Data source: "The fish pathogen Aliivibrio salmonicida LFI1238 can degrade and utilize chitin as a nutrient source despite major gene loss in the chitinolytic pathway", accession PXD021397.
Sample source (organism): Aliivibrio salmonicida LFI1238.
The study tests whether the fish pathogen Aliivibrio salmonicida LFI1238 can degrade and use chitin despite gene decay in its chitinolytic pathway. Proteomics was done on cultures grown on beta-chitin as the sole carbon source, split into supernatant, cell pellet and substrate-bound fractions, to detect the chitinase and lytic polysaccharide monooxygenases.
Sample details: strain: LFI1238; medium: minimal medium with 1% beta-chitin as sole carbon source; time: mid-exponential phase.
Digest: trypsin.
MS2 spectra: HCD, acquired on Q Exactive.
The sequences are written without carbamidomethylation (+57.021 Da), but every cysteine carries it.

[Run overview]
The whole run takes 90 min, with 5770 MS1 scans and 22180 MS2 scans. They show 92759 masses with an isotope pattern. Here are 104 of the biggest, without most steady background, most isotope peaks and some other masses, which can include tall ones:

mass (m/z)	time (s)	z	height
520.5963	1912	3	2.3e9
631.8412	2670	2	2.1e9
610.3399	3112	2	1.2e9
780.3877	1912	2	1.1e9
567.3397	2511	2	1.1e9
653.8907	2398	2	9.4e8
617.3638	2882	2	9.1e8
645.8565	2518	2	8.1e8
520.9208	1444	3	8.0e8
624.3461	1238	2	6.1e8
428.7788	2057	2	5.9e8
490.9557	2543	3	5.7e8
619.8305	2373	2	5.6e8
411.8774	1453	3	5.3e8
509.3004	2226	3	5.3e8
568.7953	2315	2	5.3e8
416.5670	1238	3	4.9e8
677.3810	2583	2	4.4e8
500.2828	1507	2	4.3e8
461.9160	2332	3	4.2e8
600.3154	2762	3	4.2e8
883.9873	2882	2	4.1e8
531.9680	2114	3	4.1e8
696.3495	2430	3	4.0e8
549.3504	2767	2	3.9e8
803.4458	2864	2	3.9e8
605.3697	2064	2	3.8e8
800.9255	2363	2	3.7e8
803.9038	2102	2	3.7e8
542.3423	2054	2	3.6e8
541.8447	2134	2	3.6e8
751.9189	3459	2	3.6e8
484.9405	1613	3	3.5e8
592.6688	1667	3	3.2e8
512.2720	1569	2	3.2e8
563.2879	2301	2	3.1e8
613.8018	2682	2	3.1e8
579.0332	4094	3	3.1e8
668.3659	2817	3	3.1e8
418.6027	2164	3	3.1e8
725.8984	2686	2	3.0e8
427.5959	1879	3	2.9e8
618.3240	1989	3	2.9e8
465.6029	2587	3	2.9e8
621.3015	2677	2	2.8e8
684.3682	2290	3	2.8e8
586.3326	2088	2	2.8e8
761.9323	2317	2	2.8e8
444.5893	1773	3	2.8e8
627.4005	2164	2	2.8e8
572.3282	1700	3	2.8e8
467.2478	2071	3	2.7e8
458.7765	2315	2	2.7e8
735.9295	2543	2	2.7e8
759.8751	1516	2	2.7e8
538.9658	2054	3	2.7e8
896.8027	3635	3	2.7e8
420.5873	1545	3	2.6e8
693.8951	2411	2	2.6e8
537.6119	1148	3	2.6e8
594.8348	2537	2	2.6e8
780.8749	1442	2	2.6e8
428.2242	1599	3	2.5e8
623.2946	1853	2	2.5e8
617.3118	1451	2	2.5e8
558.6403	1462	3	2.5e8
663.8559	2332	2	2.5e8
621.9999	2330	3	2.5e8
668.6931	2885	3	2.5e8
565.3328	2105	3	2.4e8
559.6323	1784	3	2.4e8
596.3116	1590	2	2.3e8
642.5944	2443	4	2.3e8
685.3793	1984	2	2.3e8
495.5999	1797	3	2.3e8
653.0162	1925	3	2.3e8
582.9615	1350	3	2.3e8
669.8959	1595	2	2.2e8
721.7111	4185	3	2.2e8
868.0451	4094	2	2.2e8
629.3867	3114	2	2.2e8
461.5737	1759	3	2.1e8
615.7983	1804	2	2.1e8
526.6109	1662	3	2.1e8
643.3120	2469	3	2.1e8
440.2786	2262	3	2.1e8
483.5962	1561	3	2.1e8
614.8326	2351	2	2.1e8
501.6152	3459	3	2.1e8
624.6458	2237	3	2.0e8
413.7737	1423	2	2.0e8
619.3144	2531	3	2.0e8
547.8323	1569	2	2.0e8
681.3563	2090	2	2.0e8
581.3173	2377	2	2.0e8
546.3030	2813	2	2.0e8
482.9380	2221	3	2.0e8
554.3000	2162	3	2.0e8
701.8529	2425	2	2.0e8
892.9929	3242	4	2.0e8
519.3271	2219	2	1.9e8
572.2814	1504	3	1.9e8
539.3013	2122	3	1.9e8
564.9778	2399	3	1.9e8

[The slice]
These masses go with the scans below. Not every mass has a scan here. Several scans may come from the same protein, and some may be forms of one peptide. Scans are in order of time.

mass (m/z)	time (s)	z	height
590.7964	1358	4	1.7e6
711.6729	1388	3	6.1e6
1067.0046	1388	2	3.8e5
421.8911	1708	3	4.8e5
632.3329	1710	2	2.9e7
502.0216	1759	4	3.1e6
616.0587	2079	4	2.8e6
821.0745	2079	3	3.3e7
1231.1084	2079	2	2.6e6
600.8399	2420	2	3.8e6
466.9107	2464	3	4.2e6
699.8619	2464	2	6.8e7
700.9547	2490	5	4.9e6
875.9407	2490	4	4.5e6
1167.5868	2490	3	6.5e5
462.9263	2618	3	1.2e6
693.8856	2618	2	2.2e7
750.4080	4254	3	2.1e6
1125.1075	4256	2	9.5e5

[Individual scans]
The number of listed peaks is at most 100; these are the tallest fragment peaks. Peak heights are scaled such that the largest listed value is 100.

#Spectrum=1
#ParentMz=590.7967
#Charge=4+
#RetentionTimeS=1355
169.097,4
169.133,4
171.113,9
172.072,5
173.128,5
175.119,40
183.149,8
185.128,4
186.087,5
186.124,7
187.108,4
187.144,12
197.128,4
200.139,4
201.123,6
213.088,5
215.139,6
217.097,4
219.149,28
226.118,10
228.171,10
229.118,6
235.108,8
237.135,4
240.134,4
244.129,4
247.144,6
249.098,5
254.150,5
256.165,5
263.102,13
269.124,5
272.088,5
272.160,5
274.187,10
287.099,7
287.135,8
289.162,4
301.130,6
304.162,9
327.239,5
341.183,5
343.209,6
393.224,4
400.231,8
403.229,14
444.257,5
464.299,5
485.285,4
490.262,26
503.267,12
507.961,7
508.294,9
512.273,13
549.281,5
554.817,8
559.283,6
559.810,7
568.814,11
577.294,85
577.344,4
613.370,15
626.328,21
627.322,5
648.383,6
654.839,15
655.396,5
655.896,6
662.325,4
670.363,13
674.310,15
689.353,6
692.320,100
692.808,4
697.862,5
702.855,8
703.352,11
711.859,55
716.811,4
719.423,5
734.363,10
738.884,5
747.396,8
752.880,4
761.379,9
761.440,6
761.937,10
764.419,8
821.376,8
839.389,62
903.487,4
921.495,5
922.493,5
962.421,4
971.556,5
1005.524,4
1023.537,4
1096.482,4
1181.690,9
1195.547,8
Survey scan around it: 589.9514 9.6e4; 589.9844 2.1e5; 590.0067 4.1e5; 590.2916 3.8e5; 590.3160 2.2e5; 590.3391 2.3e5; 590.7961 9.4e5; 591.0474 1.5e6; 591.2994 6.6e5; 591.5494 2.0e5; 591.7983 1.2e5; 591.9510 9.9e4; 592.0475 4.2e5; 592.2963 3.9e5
Assigned peaks:
  169.097 int SV-H2O
  172.072 int GN
  175.119 y(1)
  187.108 int SV
  187.144 int TI-CO
  197.128 int TI-H2O
  201.123 int ID-CO
  215.139 int TI
  219.149 int VF-CO
  228.171 b(2)
  229.118 int ID
  235.108 int FD-CO
  237.135 int VH
  247.144 int VF
  263.102 int FD
  287.099 int DGN
  287.135 y(2)-NH3
  301.130 int HY
  304.162 y(2)
  327.239 b(3)
  403.229 y(3)
  464.299 b(4)
  490.262 y(4)
  503.267 b(9)-H2O++
  512.273 b(9)++
  559.283 y(5)-H2O
  559.810 b(10)-H2O++
  568.814 b(10)++
  577.294 y(5)
  626.328 b(11)++
  654.839 b(12)++
  674.310 y(6)-H2O
  692.320 y(6)
  702.855 b(13)-H2O++
  703.352 b(13)-NH3++
  711.859 b(13)++
  747.396 b(6)-NH3
  752.880 b(14)-NH3++
  764.419 b(6)
  821.376 y(7)-H2O
  839.389 y(7)
  922.493 b(8)
  1005.524 b(9)-H2O
  1023.537 b(9)
Candidate: VKVHYHGTTIDGNVFDSSVER [confident]
From: Peptidyl-prolyl cis-trans isomerase (fkpA, B6ERX2)

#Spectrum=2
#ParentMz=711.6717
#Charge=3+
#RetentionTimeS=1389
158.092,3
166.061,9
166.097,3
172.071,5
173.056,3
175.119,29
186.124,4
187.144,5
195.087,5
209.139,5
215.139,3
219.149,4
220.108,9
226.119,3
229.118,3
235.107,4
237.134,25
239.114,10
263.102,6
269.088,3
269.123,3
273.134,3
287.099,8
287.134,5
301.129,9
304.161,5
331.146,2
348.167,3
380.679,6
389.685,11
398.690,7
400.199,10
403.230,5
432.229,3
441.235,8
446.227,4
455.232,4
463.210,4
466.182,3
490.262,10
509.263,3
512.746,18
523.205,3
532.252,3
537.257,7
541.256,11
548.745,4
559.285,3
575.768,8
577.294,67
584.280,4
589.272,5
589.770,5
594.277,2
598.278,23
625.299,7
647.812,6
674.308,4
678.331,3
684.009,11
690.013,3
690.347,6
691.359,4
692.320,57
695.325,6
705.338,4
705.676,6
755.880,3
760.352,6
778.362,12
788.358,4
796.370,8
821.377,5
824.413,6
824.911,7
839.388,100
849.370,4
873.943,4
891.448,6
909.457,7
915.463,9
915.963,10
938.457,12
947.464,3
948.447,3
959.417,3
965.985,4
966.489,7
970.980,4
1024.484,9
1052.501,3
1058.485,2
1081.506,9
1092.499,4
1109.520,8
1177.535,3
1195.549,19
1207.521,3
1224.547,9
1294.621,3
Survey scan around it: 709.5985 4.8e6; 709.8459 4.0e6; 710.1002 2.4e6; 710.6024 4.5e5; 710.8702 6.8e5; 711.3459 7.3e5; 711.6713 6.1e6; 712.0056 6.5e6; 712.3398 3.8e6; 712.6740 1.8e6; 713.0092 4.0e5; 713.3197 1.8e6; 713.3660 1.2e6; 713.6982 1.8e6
Compared with scan 1, this peptide measures about 227.16 Da lighter. Recurring here: scan 1's y(1), y(2), y(3), y(4), y(5), y(6) and y(7). Shifted by that mass, divided by the ion's charge: that scan's b(4) to 237.134 (b(2) here), b(6) to 537.257 (b(4) here), b(8) to 695.325 (b(6) here), b(9) to 796.370 (b(7) here), b(9)++ to 398.690 (b(7)++ here).
Assigned peaks:
  158.092 y(1)-NH3
  172.071 int GN
  173.056 int DG
  175.119 y(1)
  187.144 int TI-CO
  195.087 int HG
  209.139 a(2)
  215.139 int TI
  229.118 int ID
  235.107 int FD-CO
  237.134 b(2)
  263.102 int FD
  273.134 int HY-CO
  287.099 int DGN
  287.134 y(2)-NH3
  301.129 int HY
  304.161 y(2)
  348.167 b(6)++
  389.685 b(7)-H2O++
  398.690 b(7)++
  400.199 b(3)
  403.230 y(3)
  446.227 b(8)-H2O++
  455.232 b(8)++
  490.262 y(4)
  509.263 a(4)
  512.746 b(9)++
  532.252 b(10)-H2O++
  537.257 b(4)
  541.256 b(10)++
  559.285 y(5)-H2O
  577.294 y(5)
  589.272 b(11)-H2O++
  589.770 b(11)-NH3++
  594.277 b(5)
  598.278 b(11)++
  647.812 b(12)++
  674.308 y(6)-H2O
  692.320 y(6)
  695.325 b(6)
  778.362 b(7)-H2O
  796.370 b(7)
  821.377 y(7)-H2O
  839.388 y(7)
  891.448 b(8)-H2O
  909.457 b(8)
  938.457 y(8)
  1024.484 b(9)
  1052.501 y(9)
  1081.506 b(10)
  1092.499 y(10)-NH3
  1109.520 y(10)
  1177.535 b(11)-H2O
  1195.549 b(11)
  1207.521 y(11)-NH3
  1224.547 y(11)
  1294.621 b(12)
Candidate: VHYHGTTIDGNVFDSSVER [confident]
From: Peptidyl-prolyl cis-trans isomerase (fkpA, B6ERX2)

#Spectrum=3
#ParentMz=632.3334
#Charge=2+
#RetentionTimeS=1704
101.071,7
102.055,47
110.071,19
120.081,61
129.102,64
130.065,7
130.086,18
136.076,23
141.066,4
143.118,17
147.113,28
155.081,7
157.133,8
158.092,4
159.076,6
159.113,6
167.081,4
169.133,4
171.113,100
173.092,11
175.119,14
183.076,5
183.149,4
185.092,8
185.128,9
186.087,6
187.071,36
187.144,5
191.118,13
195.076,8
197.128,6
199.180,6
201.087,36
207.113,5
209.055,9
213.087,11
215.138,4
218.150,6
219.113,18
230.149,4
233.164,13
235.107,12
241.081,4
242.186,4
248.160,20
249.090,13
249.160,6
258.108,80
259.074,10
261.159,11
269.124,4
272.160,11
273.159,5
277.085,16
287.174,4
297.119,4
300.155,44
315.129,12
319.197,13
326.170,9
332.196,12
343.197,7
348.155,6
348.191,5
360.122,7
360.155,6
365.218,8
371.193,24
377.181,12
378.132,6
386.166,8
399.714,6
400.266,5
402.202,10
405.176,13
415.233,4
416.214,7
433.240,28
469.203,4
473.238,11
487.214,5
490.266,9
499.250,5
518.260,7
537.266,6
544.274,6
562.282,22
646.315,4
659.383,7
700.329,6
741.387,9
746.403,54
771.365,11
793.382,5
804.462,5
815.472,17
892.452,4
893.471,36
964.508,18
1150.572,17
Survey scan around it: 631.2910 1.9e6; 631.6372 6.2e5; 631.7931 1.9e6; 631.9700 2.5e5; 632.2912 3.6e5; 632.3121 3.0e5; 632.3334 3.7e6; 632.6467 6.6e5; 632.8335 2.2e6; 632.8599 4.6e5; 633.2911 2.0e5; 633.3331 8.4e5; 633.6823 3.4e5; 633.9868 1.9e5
Assigned peaks:
  102.055 E immonium
  120.081 F immonium
  129.102 y(1)-H2O
  130.086 y(1)-NH3
  143.118 a(2)
  147.113 y(1)
  171.113 b(2)
  230.149 y(2)-H2O
  248.160 y(2)
  258.108 int GEA
  272.160 a(3)
  297.119 int AEN-H2O
  300.155 b(3)
  315.129 int AEN
  319.197 y(3)
  332.196 int AFL
  343.197 a(4)
  348.155 int EAF
  371.193 b(4)
  386.166 int AENA
  405.176 int GEAF
  415.233 y(4)-H2O
  416.214 y(4)-NH3
  433.240 y(4)
  490.266 a(5)
  518.260 b(5)
  544.274 y(5)-H2O
  562.282 y(5)
  746.403 y(7)
  893.471 y(8)
  964.508 y(9)
  1150.572 y(11)
Candidate: IGEAFLAENATK [confident]
From: Peptidyl-prolyl cis-trans isomerase (fkpA, B6ERX2)

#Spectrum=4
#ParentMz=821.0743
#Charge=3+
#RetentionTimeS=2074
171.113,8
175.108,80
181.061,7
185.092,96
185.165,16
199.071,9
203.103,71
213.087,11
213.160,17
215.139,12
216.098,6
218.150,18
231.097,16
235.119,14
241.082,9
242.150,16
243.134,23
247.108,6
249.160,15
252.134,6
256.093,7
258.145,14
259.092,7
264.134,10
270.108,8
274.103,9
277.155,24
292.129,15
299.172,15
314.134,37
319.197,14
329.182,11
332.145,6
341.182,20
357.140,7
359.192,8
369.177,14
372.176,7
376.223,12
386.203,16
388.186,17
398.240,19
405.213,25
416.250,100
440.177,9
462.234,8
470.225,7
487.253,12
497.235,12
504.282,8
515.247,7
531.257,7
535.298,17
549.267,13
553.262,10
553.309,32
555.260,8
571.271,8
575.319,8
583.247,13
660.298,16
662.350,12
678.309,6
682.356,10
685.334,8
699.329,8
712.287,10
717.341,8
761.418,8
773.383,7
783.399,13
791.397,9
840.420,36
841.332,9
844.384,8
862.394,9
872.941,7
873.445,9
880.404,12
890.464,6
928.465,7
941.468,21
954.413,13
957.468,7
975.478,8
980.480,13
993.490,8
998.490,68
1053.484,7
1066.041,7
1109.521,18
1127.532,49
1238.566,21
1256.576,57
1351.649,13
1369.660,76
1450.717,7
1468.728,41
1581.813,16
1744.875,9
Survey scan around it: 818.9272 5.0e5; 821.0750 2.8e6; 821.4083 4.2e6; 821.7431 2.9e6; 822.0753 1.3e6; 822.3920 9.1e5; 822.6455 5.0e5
Assigned peaks:
  171.113 int GL
  175.108 a(2)
  185.092 b(2)-H2O
  185.165 int LV-CO
  203.103 b(2)
  213.087 int TE-H2O
  213.160 int LV
  215.139 int LE-CO
  216.098 int GTG
  218.150 y(2)
  231.097 int TE
  235.119 int HP
  241.082 int EE-H2O
  242.150 int LQ
  243.134 int LE
  256.093 int ESG-H2O
  258.145 int SGL
  259.092 int EE
  264.134 int QY-CO
  274.103 int ESG
  277.155 y(5)++
  292.129 int QY
  299.172 int GLQ
  314.134 b(3)-H2O
  319.197 y(3)
  332.145 b(3)
  372.176 int LEE
  376.223 int YLV
  386.203 int SGLQ
  398.240 y(4)-H2O
  405.213 int LQY
  416.250 y(4)
  462.234 y(9)-H2O++
  504.282 int QYLV
  535.298 y(5)-H2O
  553.309 y(5)
  555.260 y(11)-H2O++
  571.271 b(6)-H2O
  682.356 y(6)
  685.334 y(13)++
  699.329 b(7)-H2O
  717.341 b(7)
  783.399 y(7)
  840.420 y(8)
  862.394 b(8)-H2O
  872.941 y(16)++
  873.445 y(16)++ M+1
  880.404 b(8)
  928.465 y(17)-NH3++
  941.468 y(9)
  975.478 b(9)-H2O
  980.480 y(10)-H2O
  993.490 b(9)
  998.490 y(10)
  1109.521 y(11)-H2O
  1127.532 y(11)
  1238.566 y(12)-H2O
  1256.576 y(12)
  1351.649 y(13)-H2O
  1369.660 y(13)
  1450.717 y(14)-H2O
  1468.728 y(14)
  1581.813 y(15)
  1744.875 y(16)
Candidate: TTESGLQYLVLEEGTGTEHPTAK [confident]
From: Peptidyl-prolyl cis-trans isomerase (fkpA, B6ERX2)

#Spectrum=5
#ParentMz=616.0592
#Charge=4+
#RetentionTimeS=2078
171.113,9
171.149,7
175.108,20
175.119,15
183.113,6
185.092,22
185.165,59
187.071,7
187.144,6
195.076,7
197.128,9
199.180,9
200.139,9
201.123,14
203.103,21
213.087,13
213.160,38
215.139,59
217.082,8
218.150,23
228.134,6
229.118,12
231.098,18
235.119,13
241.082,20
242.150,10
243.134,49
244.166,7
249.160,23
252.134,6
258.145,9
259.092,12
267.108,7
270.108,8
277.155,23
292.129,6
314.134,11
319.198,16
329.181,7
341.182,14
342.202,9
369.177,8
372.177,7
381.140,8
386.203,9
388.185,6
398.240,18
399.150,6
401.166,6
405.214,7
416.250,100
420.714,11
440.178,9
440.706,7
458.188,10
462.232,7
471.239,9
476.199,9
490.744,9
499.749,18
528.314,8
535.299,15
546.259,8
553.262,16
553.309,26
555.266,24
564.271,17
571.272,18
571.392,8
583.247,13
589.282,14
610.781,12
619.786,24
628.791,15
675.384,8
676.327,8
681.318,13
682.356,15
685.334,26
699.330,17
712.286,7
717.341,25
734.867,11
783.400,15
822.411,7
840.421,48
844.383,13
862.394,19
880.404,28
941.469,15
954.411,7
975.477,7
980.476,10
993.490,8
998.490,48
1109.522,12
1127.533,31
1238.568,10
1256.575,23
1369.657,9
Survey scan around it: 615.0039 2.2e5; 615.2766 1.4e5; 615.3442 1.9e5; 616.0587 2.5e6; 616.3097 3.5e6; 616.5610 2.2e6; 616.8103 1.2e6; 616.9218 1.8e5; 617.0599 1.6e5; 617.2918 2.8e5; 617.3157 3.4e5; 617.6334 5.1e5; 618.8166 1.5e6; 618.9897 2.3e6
Same neutral mass as scan 4, in a different charge state and at about the same time. The peaks in common include scan 4's y(7), y(8), y(9), y(10), y(11), y(12), y(13) and y(13)++.
Assigned peaks:
  171.113 int GL
  175.108 a(2)
  185.092 b(2)-H2O
  185.165 int LV-CO
  187.071 int EG
  200.139 y(2)-H2O
  201.123 y(2)-NH3
  203.103 b(2)
  213.087 int TE-H2O
  213.160 int LV
  215.139 int LE-CO
  217.082 int ES
  218.150 y(2)
  231.098 int TE
  235.119 int HP
  241.082 int EE-H2O
  242.150 int LQ
  243.134 int LE
  258.145 int SGL
  259.092 int EE
  267.108 int EH
  277.155 y(5)++
  292.129 int QY
  314.134 b(3)-H2O
  319.198 y(3)
  342.202 int VLE
  372.177 int LEE
  386.203 int SGLQ
  398.240 y(4)-H2O
  401.166 b(4)-H2O
  405.214 int LQY
  416.250 y(4)
  420.714 y(8)++
  458.188 b(5)-H2O
  462.232 y(9)-H2O++
  471.239 y(9)++
  476.199 b(5)
  490.744 y(10)-H2O++
  499.749 y(10)++
  535.299 y(5)-H2O
  553.309 y(5)
  555.266 y(11)-H2O++
  564.271 y(11)++
  571.272 b(6)-H2O
  589.282 b(6)
  619.786 y(12)-H2O++
  628.791 y(12)++
  676.327 y(13)-H2O++
  682.356 y(6)
  685.334 y(13)++
  699.330 b(7)-H2O
  717.341 b(7)
  734.867 y(14)++
  783.400 y(7)
  822.411 y(8)-H2O
  840.421 y(8)
  862.394 b(8)-H2O
  880.404 b(8)
  941.469 y(9)
  975.477 b(9)-H2O
  980.476 y(10)-H2O
  993.490 b(9)
  998.490 y(10)
  1109.522 y(11)-H2O
  1127.533 y(11)
  1238.568 y(12)-H2O
  1256.575 y(12)
  1369.657 y(13)
Candidate: TTESGLQYLVLEEGTGTEHPTAK [confident]
From: Peptidyl-prolyl cis-trans isomerase (fkpA, B6ERX2)

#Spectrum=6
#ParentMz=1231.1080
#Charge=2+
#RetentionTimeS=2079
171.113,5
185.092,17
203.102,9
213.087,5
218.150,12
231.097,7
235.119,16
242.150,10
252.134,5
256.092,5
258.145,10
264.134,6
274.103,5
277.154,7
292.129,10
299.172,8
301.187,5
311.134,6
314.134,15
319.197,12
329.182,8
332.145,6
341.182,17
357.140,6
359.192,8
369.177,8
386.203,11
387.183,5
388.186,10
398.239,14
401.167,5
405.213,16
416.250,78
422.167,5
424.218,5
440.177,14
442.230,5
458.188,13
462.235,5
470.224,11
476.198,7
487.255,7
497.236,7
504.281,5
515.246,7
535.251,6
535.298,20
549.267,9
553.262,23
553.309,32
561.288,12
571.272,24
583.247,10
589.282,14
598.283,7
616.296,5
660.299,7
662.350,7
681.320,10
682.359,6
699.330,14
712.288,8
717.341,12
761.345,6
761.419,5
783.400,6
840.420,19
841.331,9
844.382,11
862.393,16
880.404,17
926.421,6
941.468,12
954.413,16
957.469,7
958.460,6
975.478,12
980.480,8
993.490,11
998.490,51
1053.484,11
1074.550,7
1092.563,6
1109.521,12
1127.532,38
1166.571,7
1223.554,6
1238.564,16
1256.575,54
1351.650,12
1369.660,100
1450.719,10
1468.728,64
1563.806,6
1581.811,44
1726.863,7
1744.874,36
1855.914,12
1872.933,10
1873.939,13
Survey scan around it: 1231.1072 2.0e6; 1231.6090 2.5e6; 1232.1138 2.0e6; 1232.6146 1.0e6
Same neutral mass as scan 4, in a different charge state and at about the same time. Shared peaks include scan 4's y(9), y(10), y(11), y(12), y(13), y(14), y(15) and y(16).
Assigned peaks:
  171.113 int GL
  185.092 b(2)-H2O
  203.102 b(2)
  213.087 int TE-H2O
  218.150 y(2)
  231.097 int TE
  235.119 int HP
  242.150 int LQ
  256.092 int ESG-H2O
  258.145 int SGL
  264.134 int QY-CO
  274.103 int ESG
  277.154 int YL
  292.129 int QY
  299.172 int GLQ
  301.187 y(3)-H2O
  314.134 b(3)-H2O
  319.197 y(3)
  332.145 b(3)
  386.203 int SGLQ
  398.239 y(4)-H2O
  401.167 b(4)-H2O
  405.213 int LQY
  416.250 y(4)
  458.188 b(5)-H2O
  462.235 int GLQY
  476.198 b(5)
  504.281 int QYLV
  535.298 y(5)-H2O
  553.309 y(5)
  561.288 a(6)
  571.272 b(6)-H2O
  589.282 b(6)
  699.330 b(7)-H2O
  717.341 b(7)
  783.400 y(7)
  840.420 y(8)
  862.393 b(8)-H2O
  880.404 b(8)
  941.468 y(9)
  975.478 b(9)-H2O
  980.480 y(10)-H2O
  993.490 b(9)
  998.490 y(10)
  1074.550 b(10)-H2O
  1092.563 b(10)
  1109.521 y(11)-H2O
  1127.532 y(11)
  1238.564 y(12)-H2O
  1256.575 y(12)
  1351.650 y(13)-H2O
  1369.660 y(13)
  1450.719 y(14)-H2O
  1468.728 y(14)
  1563.806 y(15)-H2O
  1581.811 y(15)
  1726.863 y(16)-H2O
  1744.874 y(16)
  1855.914 y(17)-NH3
  1872.933 y(17)
  1873.939 y(17) M+1
Candidate: TTESGLQYLVLEEGTGTEHPTAK [confident]
From: Peptidyl-prolyl cis-trans isomerase (fkpA, B6ERX2)

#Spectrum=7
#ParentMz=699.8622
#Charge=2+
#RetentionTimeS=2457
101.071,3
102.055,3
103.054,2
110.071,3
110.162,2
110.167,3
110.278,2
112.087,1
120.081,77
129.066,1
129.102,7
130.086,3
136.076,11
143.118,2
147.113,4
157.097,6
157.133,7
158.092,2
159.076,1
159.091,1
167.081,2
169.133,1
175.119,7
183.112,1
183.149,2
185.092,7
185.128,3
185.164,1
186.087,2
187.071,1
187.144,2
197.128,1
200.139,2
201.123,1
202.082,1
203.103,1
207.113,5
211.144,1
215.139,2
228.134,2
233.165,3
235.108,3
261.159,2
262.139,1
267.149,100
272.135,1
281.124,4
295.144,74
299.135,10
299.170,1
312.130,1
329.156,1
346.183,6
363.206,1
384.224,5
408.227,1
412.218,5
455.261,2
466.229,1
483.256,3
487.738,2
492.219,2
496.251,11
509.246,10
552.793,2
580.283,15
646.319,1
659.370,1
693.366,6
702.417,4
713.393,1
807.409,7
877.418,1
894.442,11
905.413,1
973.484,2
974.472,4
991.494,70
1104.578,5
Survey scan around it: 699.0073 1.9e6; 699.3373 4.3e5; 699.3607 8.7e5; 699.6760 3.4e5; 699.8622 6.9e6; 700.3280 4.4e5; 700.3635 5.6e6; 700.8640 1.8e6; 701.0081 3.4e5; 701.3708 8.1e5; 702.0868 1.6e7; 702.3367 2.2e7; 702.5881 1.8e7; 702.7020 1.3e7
Assigned peaks:
  112.087 R-NH3 immonium
  120.081 F immonium
  136.076 Y immonium
  157.097 int PS-CO
  157.133 int LA-CO
  158.092 y(1)-NH3
  167.081 int PS-H2O
  175.119 y(1)
  183.149 int IP-CO
  185.092 int PS
  185.128 int LA
  200.139 int NL-CO
  202.082 int SN
  207.113 int AY-CO
  211.144 int IP
  228.134 int NL
  233.165 int FI-CO
  235.108 int AY
  261.159 int FI
  267.149 a(2)
  272.135 y(2)-NH3
  281.124 int PSN-H2O
  295.144 b(2)
  299.135 int PSN
  299.170 int NLA
  329.156 y(3)-NH3
  346.183 y(3)
  408.227 b(3)
  412.218 int IPSN
  483.256 int PSNLA
  487.738 y(9)-NH3++
  492.219 y(4)-NH3
  496.251 y(9)++
  509.246 y(4)
  552.793 y(10)++
  580.283 y(5)
  646.319 int PSNLAY
  693.366 y(6)
  807.409 y(7)
  877.418 y(8)-NH3
  894.442 y(8)
  973.484 y(9)-H2O
  974.472 y(9)-NH3
  991.494 y(9)
  1104.578 y(10)
Candidate: FFIPSNLAYGNR [confident]
From: Peptidyl-prolyl cis-trans isomerase (fkpA, B6ERX2)

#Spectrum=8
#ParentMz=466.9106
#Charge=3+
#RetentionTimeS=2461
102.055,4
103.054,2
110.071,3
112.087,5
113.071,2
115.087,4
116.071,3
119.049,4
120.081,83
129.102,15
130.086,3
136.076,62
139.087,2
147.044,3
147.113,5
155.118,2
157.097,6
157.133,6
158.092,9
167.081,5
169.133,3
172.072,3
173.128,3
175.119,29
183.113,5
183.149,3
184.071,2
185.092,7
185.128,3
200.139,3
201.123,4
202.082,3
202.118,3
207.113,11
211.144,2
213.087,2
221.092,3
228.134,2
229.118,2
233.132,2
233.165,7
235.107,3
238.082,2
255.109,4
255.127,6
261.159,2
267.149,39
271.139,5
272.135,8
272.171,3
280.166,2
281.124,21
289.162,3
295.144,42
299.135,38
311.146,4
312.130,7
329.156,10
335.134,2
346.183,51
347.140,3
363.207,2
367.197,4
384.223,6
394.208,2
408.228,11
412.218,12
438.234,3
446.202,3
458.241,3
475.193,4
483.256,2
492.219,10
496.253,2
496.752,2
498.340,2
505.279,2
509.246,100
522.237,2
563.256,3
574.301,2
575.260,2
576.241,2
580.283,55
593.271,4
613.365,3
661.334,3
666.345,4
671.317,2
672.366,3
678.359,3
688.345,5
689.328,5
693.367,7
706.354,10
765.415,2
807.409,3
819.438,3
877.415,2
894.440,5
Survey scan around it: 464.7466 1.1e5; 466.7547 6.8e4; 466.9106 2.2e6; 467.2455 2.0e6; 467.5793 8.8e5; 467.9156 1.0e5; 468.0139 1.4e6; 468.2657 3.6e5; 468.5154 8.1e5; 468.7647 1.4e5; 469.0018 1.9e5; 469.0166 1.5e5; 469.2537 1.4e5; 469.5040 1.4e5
The same neutral mass as scan 7, in a different charge state and at about the same time. Recurring here: scan 7's y(1), y(3), y(4), y(5), y(6), y(7), y(8) and y(9)++.
Assigned peaks:
  112.087 R-NH3 immonium
  120.081 F immonium
  136.076 Y immonium
  157.097 int PS-CO
  157.133 int LA-CO
  158.092 y(1)-NH3
  167.081 int PS-H2O
  172.072 int GN
  175.119 y(1)
  183.149 int IP-CO
  184.071 int SN-H2O
  185.092 int PS
  185.128 int LA
  200.139 int NL-CO
  202.082 int SN
  207.113 int AY-CO
  211.144 int IP
  221.092 int YG
  228.134 int NL
  233.165 int FI-CO
  235.107 int AY
  255.127 y(4)++
  261.159 int FI
  267.149 a(2)
  272.135 y(2)-NH3
  281.124 int PSN-H2O
  289.162 y(2)
  295.144 b(2)
  299.135 int PSN
  329.156 y(3)-NH3
  335.134 int YGN
  346.183 y(3)
  408.228 b(3)
  412.218 int IPSN
  483.256 int PSNLA
  492.219 y(4)-NH3
  496.253 y(9)++
  496.752 y(9)++ M+1
  505.279 b(4)
  509.246 y(4)
  563.256 y(5)-NH3
  574.301 b(5)-H2O
  580.283 y(5)
  678.359 a(6)
  688.345 b(6)-H2O
  689.328 b(6)-NH3
  693.367 y(6)
  706.354 b(6)
  807.409 y(7)
  819.438 b(7)
  877.415 y(8)-NH3
  894.440 y(8)
Candidate: FFIPSNLAYGNR [confident]
From: Peptidyl-prolyl cis-trans isomerase (fkpA, B6ERX2)

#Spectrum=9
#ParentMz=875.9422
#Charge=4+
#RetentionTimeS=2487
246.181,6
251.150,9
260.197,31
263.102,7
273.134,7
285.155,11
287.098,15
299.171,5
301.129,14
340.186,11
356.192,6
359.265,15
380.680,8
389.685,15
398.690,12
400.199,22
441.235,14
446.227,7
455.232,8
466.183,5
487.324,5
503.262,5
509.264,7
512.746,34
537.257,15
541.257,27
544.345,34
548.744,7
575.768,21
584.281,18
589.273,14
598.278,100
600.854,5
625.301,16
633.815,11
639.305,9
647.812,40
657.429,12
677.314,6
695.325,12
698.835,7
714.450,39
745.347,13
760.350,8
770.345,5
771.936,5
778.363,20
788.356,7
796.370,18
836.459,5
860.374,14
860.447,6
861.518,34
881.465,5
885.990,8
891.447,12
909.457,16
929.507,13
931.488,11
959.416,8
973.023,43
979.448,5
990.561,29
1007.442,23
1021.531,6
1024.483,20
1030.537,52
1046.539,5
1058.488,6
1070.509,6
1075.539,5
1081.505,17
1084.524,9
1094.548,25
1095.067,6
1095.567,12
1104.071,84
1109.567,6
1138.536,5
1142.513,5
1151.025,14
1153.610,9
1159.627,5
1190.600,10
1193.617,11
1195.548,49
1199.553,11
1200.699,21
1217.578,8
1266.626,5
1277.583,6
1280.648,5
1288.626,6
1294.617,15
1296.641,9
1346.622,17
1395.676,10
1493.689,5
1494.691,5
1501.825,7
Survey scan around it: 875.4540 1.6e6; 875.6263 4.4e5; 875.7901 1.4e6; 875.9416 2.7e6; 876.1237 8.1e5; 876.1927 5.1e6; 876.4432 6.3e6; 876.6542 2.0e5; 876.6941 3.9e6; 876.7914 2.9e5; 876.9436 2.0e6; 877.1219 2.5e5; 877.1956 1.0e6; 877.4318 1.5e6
Against scan 2, the neutral mass is about 1367.75 Da heavier. Recurring here: that scan's b(9), b(9)++, b(10), b(10)++, b(11), b(11)++, b(12) and b(12)++.
Assigned peaks:
  260.197 y(2)
  263.102 int FD
  273.134 int HY-CO
  285.155 int GQV
  287.098 int DGN
  299.171 int LGQ
  301.129 int HY
  340.186 int EPI
  356.192 int GLGQ
  359.265 y(3)
  389.685 b(7)-H2O++
  398.690 b(7)++
  400.199 b(3)
  446.227 b(8)-H2O++
  455.232 b(8)++
  487.324 y(4)
  509.264 a(4)
  512.746 b(9)++
  537.257 b(4)
  541.257 b(10)++
  544.345 y(5)
  589.273 b(11)-H2O++
  598.278 b(11)++
  600.854 y(11)++
  639.305 b(12)-NH3++
  647.812 b(12)++
  657.429 y(6)
  677.314 b(6)-H2O
  695.325 b(6)
  714.450 y(7)
  770.345 b(14)-NH3++
  771.936 y(14)++
  778.363 b(7)-H2O
  796.370 b(7)
  836.459 y(15)++
  861.518 y(8)
  881.465 a(8)
  885.990 y(16)++
  891.447 b(8)-H2O
  909.457 b(8)
  929.507 y(17)++
  973.023 y(18)++
  990.561 y(9)
  1021.531 y(19)-H2O++
  1024.483 b(9)
  1030.537 y(19)++
  1081.505 b(10)
  1095.067 y(20)-H2O++
  1095.567 y(20)-H2O++ M+1
  1104.071 y(20)++
  1142.513 b(21)-NH3++
  1151.025 b(21)++
  1153.610 y(21)++
  1195.548 b(11)
  1199.553 b(22)++
  1200.699 y(11)
  1266.626 a(12)
  1277.583 b(12)-NH3
  1294.617 b(12)
  1296.641 y(24)++
Candidate: VHYHGTTIDGNVFDSSVERGEPIEFGLGQVIK [confident]
From: Peptidyl-prolyl cis-trans isomerase (fkpA, B6ERX2)

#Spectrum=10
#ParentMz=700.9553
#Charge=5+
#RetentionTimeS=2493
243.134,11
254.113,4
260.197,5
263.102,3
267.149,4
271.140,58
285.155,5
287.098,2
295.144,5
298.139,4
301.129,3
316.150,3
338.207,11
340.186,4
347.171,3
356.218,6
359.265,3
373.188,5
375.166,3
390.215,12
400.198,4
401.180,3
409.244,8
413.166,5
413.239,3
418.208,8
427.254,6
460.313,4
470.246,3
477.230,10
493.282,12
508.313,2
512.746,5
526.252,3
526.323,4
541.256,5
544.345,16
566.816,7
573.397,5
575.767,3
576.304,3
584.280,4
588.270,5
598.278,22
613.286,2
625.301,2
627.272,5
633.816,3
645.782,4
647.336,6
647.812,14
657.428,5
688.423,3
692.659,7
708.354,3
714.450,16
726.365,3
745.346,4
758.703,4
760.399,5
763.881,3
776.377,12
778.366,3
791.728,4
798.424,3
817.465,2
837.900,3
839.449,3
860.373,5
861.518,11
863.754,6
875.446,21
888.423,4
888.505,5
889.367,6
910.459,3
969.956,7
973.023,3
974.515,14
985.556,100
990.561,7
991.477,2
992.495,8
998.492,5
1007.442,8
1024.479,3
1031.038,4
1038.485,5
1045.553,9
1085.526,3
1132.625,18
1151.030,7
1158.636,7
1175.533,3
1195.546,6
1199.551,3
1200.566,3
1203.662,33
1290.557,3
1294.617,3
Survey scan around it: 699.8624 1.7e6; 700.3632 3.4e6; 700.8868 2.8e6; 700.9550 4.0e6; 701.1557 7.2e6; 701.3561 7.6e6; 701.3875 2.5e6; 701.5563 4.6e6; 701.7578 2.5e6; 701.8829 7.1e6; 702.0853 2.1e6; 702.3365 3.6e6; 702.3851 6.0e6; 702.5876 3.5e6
The same neutral mass as scan 9, in a different charge state and at about the same time. Shared peaks include scan 9's y(2), y(3), y(5), y(6), y(7), y(8), y(9) and y(18)++.
Assigned peaks:
  260.197 y(2)
  359.265 y(3)
  400.198 b(3)
  512.746 b(9)++
  541.256 b(10)++
  544.345 y(5)
  598.278 b(11)++
  647.812 b(12)++
  657.428 y(6)
  714.450 y(7)
  778.366 b(7)-H2O
  861.518 y(8)
  973.023 y(18)++
  990.561 y(9)
  1024.479 b(9)
  1151.030 b(21)++
  1195.546 b(11)
  1199.551 b(22)++
  1294.617 b(12)
Candidate: VHYHGTTIDGNVFDSSVERGEPIEFGLGQVIK [probable]
From: Peptidyl-prolyl cis-trans isomerase (fkpA, B6ERX2)

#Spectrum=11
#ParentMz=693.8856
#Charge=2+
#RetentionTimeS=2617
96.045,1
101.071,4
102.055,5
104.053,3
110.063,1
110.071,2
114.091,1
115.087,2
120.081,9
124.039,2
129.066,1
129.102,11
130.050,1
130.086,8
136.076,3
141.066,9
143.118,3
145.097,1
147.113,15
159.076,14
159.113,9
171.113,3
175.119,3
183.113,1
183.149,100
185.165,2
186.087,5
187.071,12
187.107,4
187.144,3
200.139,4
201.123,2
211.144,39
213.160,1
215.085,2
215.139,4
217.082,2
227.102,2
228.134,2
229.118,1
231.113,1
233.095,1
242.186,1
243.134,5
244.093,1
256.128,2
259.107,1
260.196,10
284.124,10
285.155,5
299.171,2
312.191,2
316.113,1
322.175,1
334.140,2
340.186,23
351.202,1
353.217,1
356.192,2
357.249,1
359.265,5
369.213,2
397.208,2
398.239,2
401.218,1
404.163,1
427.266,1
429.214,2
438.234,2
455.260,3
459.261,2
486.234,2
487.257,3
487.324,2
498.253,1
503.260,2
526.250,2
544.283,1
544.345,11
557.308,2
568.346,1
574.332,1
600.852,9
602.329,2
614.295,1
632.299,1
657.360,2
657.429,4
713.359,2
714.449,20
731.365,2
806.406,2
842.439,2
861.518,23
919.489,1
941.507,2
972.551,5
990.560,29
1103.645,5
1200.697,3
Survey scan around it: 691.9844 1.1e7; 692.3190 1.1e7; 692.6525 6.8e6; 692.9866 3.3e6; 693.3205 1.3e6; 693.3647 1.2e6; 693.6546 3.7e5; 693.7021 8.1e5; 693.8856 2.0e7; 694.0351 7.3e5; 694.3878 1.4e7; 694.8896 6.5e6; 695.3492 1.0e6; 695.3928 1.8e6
Compared with scan 9, this peptide measures about 2113.98 Da lighter. Shared peaks include scan 9's y(4), y(5), y(6), y(7), y(8), y(9), y(11) and y(11)++.
Assigned peaks:
  101.071 Q immonium
  102.055 E immonium
  120.081 F immonium
  129.102 y(1)-H2O
  130.086 y(1)-NH3
  147.113 y(1)
  159.076 a(2)
  187.071 b(2)
  228.134 int GLG
  242.186 y(2)-H2O
  256.128 a(3)
  260.196 y(2)
  284.124 b(3)
  285.155 int GQV
  299.171 int LGQ
  322.175 int EPI-H2O
  334.140 int EFG
  340.186 int EPI
  356.192 int GLGQ
  359.265 y(3)
  369.213 a(4)
  397.208 b(4)
  398.239 int LGQV
  487.257 int PIEF
  487.324 y(4)
  498.253 a(5)
  526.250 b(5)
  544.345 y(5)
  600.852 y(11)++
  657.360 int PIEFGL
  657.429 y(6)
  714.449 y(7)
  861.518 y(8)
  972.551 y(9)-H2O
  990.560 y(9)
  1103.645 y(10)
  1200.697 y(11)
Candidate: GEPIEFGLGQVIK [confident]
From: Peptidyl-prolyl cis-trans isomerase (fkpA, B6ERX2)

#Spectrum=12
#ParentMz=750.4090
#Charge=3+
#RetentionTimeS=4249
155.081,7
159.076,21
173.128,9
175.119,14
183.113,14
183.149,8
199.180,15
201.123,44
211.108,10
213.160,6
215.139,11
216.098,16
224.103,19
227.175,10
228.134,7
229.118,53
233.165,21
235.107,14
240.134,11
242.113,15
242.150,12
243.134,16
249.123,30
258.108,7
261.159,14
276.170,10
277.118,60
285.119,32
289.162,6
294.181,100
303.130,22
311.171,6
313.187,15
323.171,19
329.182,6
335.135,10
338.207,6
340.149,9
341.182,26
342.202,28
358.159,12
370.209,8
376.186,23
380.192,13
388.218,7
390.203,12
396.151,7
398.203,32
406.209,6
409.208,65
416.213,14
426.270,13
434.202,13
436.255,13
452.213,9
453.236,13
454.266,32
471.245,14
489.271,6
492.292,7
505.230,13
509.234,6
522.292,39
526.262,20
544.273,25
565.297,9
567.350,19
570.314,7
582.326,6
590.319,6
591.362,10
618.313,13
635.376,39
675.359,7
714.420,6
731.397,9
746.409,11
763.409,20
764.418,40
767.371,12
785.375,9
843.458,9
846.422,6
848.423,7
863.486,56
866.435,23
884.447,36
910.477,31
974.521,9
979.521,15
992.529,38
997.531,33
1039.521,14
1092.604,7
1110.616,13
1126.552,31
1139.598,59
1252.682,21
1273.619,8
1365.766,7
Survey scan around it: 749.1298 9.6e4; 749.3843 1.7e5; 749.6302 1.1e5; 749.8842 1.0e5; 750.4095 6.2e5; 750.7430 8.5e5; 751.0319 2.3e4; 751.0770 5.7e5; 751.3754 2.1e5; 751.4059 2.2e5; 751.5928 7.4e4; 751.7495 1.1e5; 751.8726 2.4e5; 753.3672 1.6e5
Assigned peaks:
  155.081 int PG
  159.076 b(2)
  173.128 int SI-CO
  183.113 int SI-H2O
  199.180 int LI-CO
  201.123 int SI
  213.160 int VL
  215.139 int EL-CO
  216.098 b(3)
  224.103 int PGS-H2O
  227.175 int LI
  233.165 int IF-CO
  242.113 int PGS
  242.150 int IQ
  243.134 int EL
  249.123 int FE-CO
  261.159 int IF
  276.170 y(2)-H2O
  277.118 int FE
  285.119 b(4)-H2O
  294.181 y(2)
  303.130 b(4)
  311.171 int SIQ-H2O
  329.182 int SIQ
  340.149 int EVE-H2O
  341.182 int PGSV
  342.202 int VEL
  358.159 int EVE
  388.218 a(5)
  390.203 int IFE
  398.203 b(5)-H2O
  409.208 y(3)
  416.213 b(5)
  454.266 int PGSVL
  471.245 int EVEL
  489.271 int IFEV
  505.230 int FEVE
  522.292 y(4)
  526.262 b(6)-H2O
  544.273 b(6)
  567.350 int PGSVLI
  635.376 y(5)
  746.409 y(6)-H2O
  764.418 y(6)
  767.371 b(9)-H2O
  785.375 b(9)
  863.486 y(7)
  866.435 b(10)-H2O
  884.447 b(10)
  974.521 y(8)-H2O
  979.521 b(11)-H2O
  992.529 y(8)
  997.531 b(11)
  1092.604 b(12)-H2O
  1110.616 b(12)
  1139.598 y(9)
  1252.682 y(10)
  1365.766 y(11)
Candidate: SAGSIQPGSVLIFEVELLDFK [confident]
From: Peptidyl-prolyl cis-trans isomerase (fkpA, B6ERX2)
Likely interfering peptide: DLFSEFGDVFAVR [z=2] - y(1) 175.119, b(2) 229.118, b(3) 376.186, y(4) 492.292, y(5) 591.362, y(7) 763.409, y(8) 910.477, y(9) 1039.521, y(10) 1126.552, y(11) 1273.619

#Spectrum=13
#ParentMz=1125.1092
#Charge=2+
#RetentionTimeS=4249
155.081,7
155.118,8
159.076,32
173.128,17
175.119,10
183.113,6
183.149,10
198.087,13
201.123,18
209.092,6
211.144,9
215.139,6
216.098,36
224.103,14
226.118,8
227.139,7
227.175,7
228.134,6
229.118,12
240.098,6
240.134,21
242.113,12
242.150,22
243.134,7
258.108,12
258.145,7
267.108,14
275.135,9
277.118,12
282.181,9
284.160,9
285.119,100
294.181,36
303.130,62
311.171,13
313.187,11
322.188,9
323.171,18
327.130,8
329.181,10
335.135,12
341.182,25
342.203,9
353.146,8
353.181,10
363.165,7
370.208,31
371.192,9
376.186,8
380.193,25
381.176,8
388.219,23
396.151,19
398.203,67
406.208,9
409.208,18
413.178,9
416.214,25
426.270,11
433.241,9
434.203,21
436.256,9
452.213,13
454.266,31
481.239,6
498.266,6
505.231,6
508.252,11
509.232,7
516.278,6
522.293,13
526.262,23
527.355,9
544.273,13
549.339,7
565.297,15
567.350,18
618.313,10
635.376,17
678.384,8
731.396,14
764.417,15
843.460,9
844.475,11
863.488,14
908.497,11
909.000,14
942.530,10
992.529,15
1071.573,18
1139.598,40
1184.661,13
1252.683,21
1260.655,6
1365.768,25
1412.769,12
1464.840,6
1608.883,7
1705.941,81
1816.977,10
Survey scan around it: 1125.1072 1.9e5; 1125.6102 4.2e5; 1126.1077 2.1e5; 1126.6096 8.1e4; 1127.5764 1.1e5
Same neutral mass as scan 12, at another charge and at about the same time. Shared peaks include that scan's y(4), y(5), y(6), y(7), y(8), y(9), y(10) and y(11).
Assigned peaks:
  155.081 int PG
  159.076 b(2)
  173.128 int SI-CO
  183.113 int SI-H2O
  198.087 b(3)-H2O
  201.123 int SI
  215.139 int EL-CO
  216.098 b(3)
  224.103 int PGS-H2O
  226.118 int QP
  227.175 int LI
  229.118 int EV
  240.134 int GSI-H2O
  242.113 int PGS
  242.150 int IQ
  243.134 int EL
  258.145 int GSI
  275.135 a(4)
  277.118 int FE
  285.119 b(4)-H2O
  294.181 y(2)
  303.130 b(4)
  311.171 int SIQ-H2O
  329.181 int SIQ
  341.182 int PGSV
  342.203 int VEL
  376.186 int FEV
  388.219 a(5)
  398.203 b(5)-H2O
  409.208 y(3)
  416.214 b(5)
  454.266 int PGSVL
  505.231 int FEVE
  516.278 a(6)
  522.293 y(4)
  526.262 b(6)-H2O
  544.273 b(6)
  567.350 int PGSVLI
  635.376 y(5)
  764.417 y(6)
  844.475 y(15)-H2O++
  863.488 y(7)
  908.497 y(16)-H2O++
  909.000 y(16)-H2O++ M+1
  992.529 y(8)
  1139.598 y(9)
  1252.683 y(10)
  1365.768 y(11)
  1464.840 y(12)
  1608.883 y(14)
  1705.941 y(15)
  1816.977 y(16)-NH3
Candidate: SAGSIQPGSVLIFEVELLDFK [confident]
From: Peptidyl-prolyl cis-trans isomerase (fkpA, B6ERX2)

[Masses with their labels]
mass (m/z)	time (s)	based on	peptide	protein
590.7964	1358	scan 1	VKVHYHGTTIDGNVFDSSVER	fkpA
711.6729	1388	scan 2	VHYHGTTIDGNVFDSSVER	fkpA
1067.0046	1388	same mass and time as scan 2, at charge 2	VHYHGTTIDGNVFDSSVER	fkpA
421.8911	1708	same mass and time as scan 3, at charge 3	IGEAFLAENATK	fkpA
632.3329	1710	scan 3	IGEAFLAENATK	fkpA
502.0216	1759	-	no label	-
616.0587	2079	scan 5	TTESGLQYLVLEEGTGTEHPTAK	fkpA
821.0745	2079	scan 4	TTESGLQYLVLEEGTGTEHPTAK	fkpA
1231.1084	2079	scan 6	TTESGLQYLVLEEGTGTEHPTAK	fkpA
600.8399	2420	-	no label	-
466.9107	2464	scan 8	FFIPSNLAYGNR	fkpA
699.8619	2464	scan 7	FFIPSNLAYGNR	fkpA
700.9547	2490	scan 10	VHYHGTTIDGNVFDSSVERGEPIEFGLGQVIK	fkpA
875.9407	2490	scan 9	VHYHGTTIDGNVFDSSVERGEPIEFGLGQVIK	fkpA
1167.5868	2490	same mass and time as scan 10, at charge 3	VHYHGTTIDGNVFDSSVERGEPIEFGLGQVIK	fkpA
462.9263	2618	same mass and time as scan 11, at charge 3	GEPIEFGLGQVIK	fkpA
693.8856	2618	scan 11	GEPIEFGLGQVIK	fkpA
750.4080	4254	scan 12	SAGSIQPGSVLIFEVELLDFK	fkpA
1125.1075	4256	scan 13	SAGSIQPGSVLIFEVELLDFK	fkpA

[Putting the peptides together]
- Scans 1, 2, 3, 4, 5, 6, 7, 8, 9, 10, 11, 12 and 13: 8 peptides of Peptidyl-prolyl cis-trans isomerase (fkpA, B6ERX2). These scans cover residues 34-45, 50-72, 75-108 and 125-157 of its 157 residues.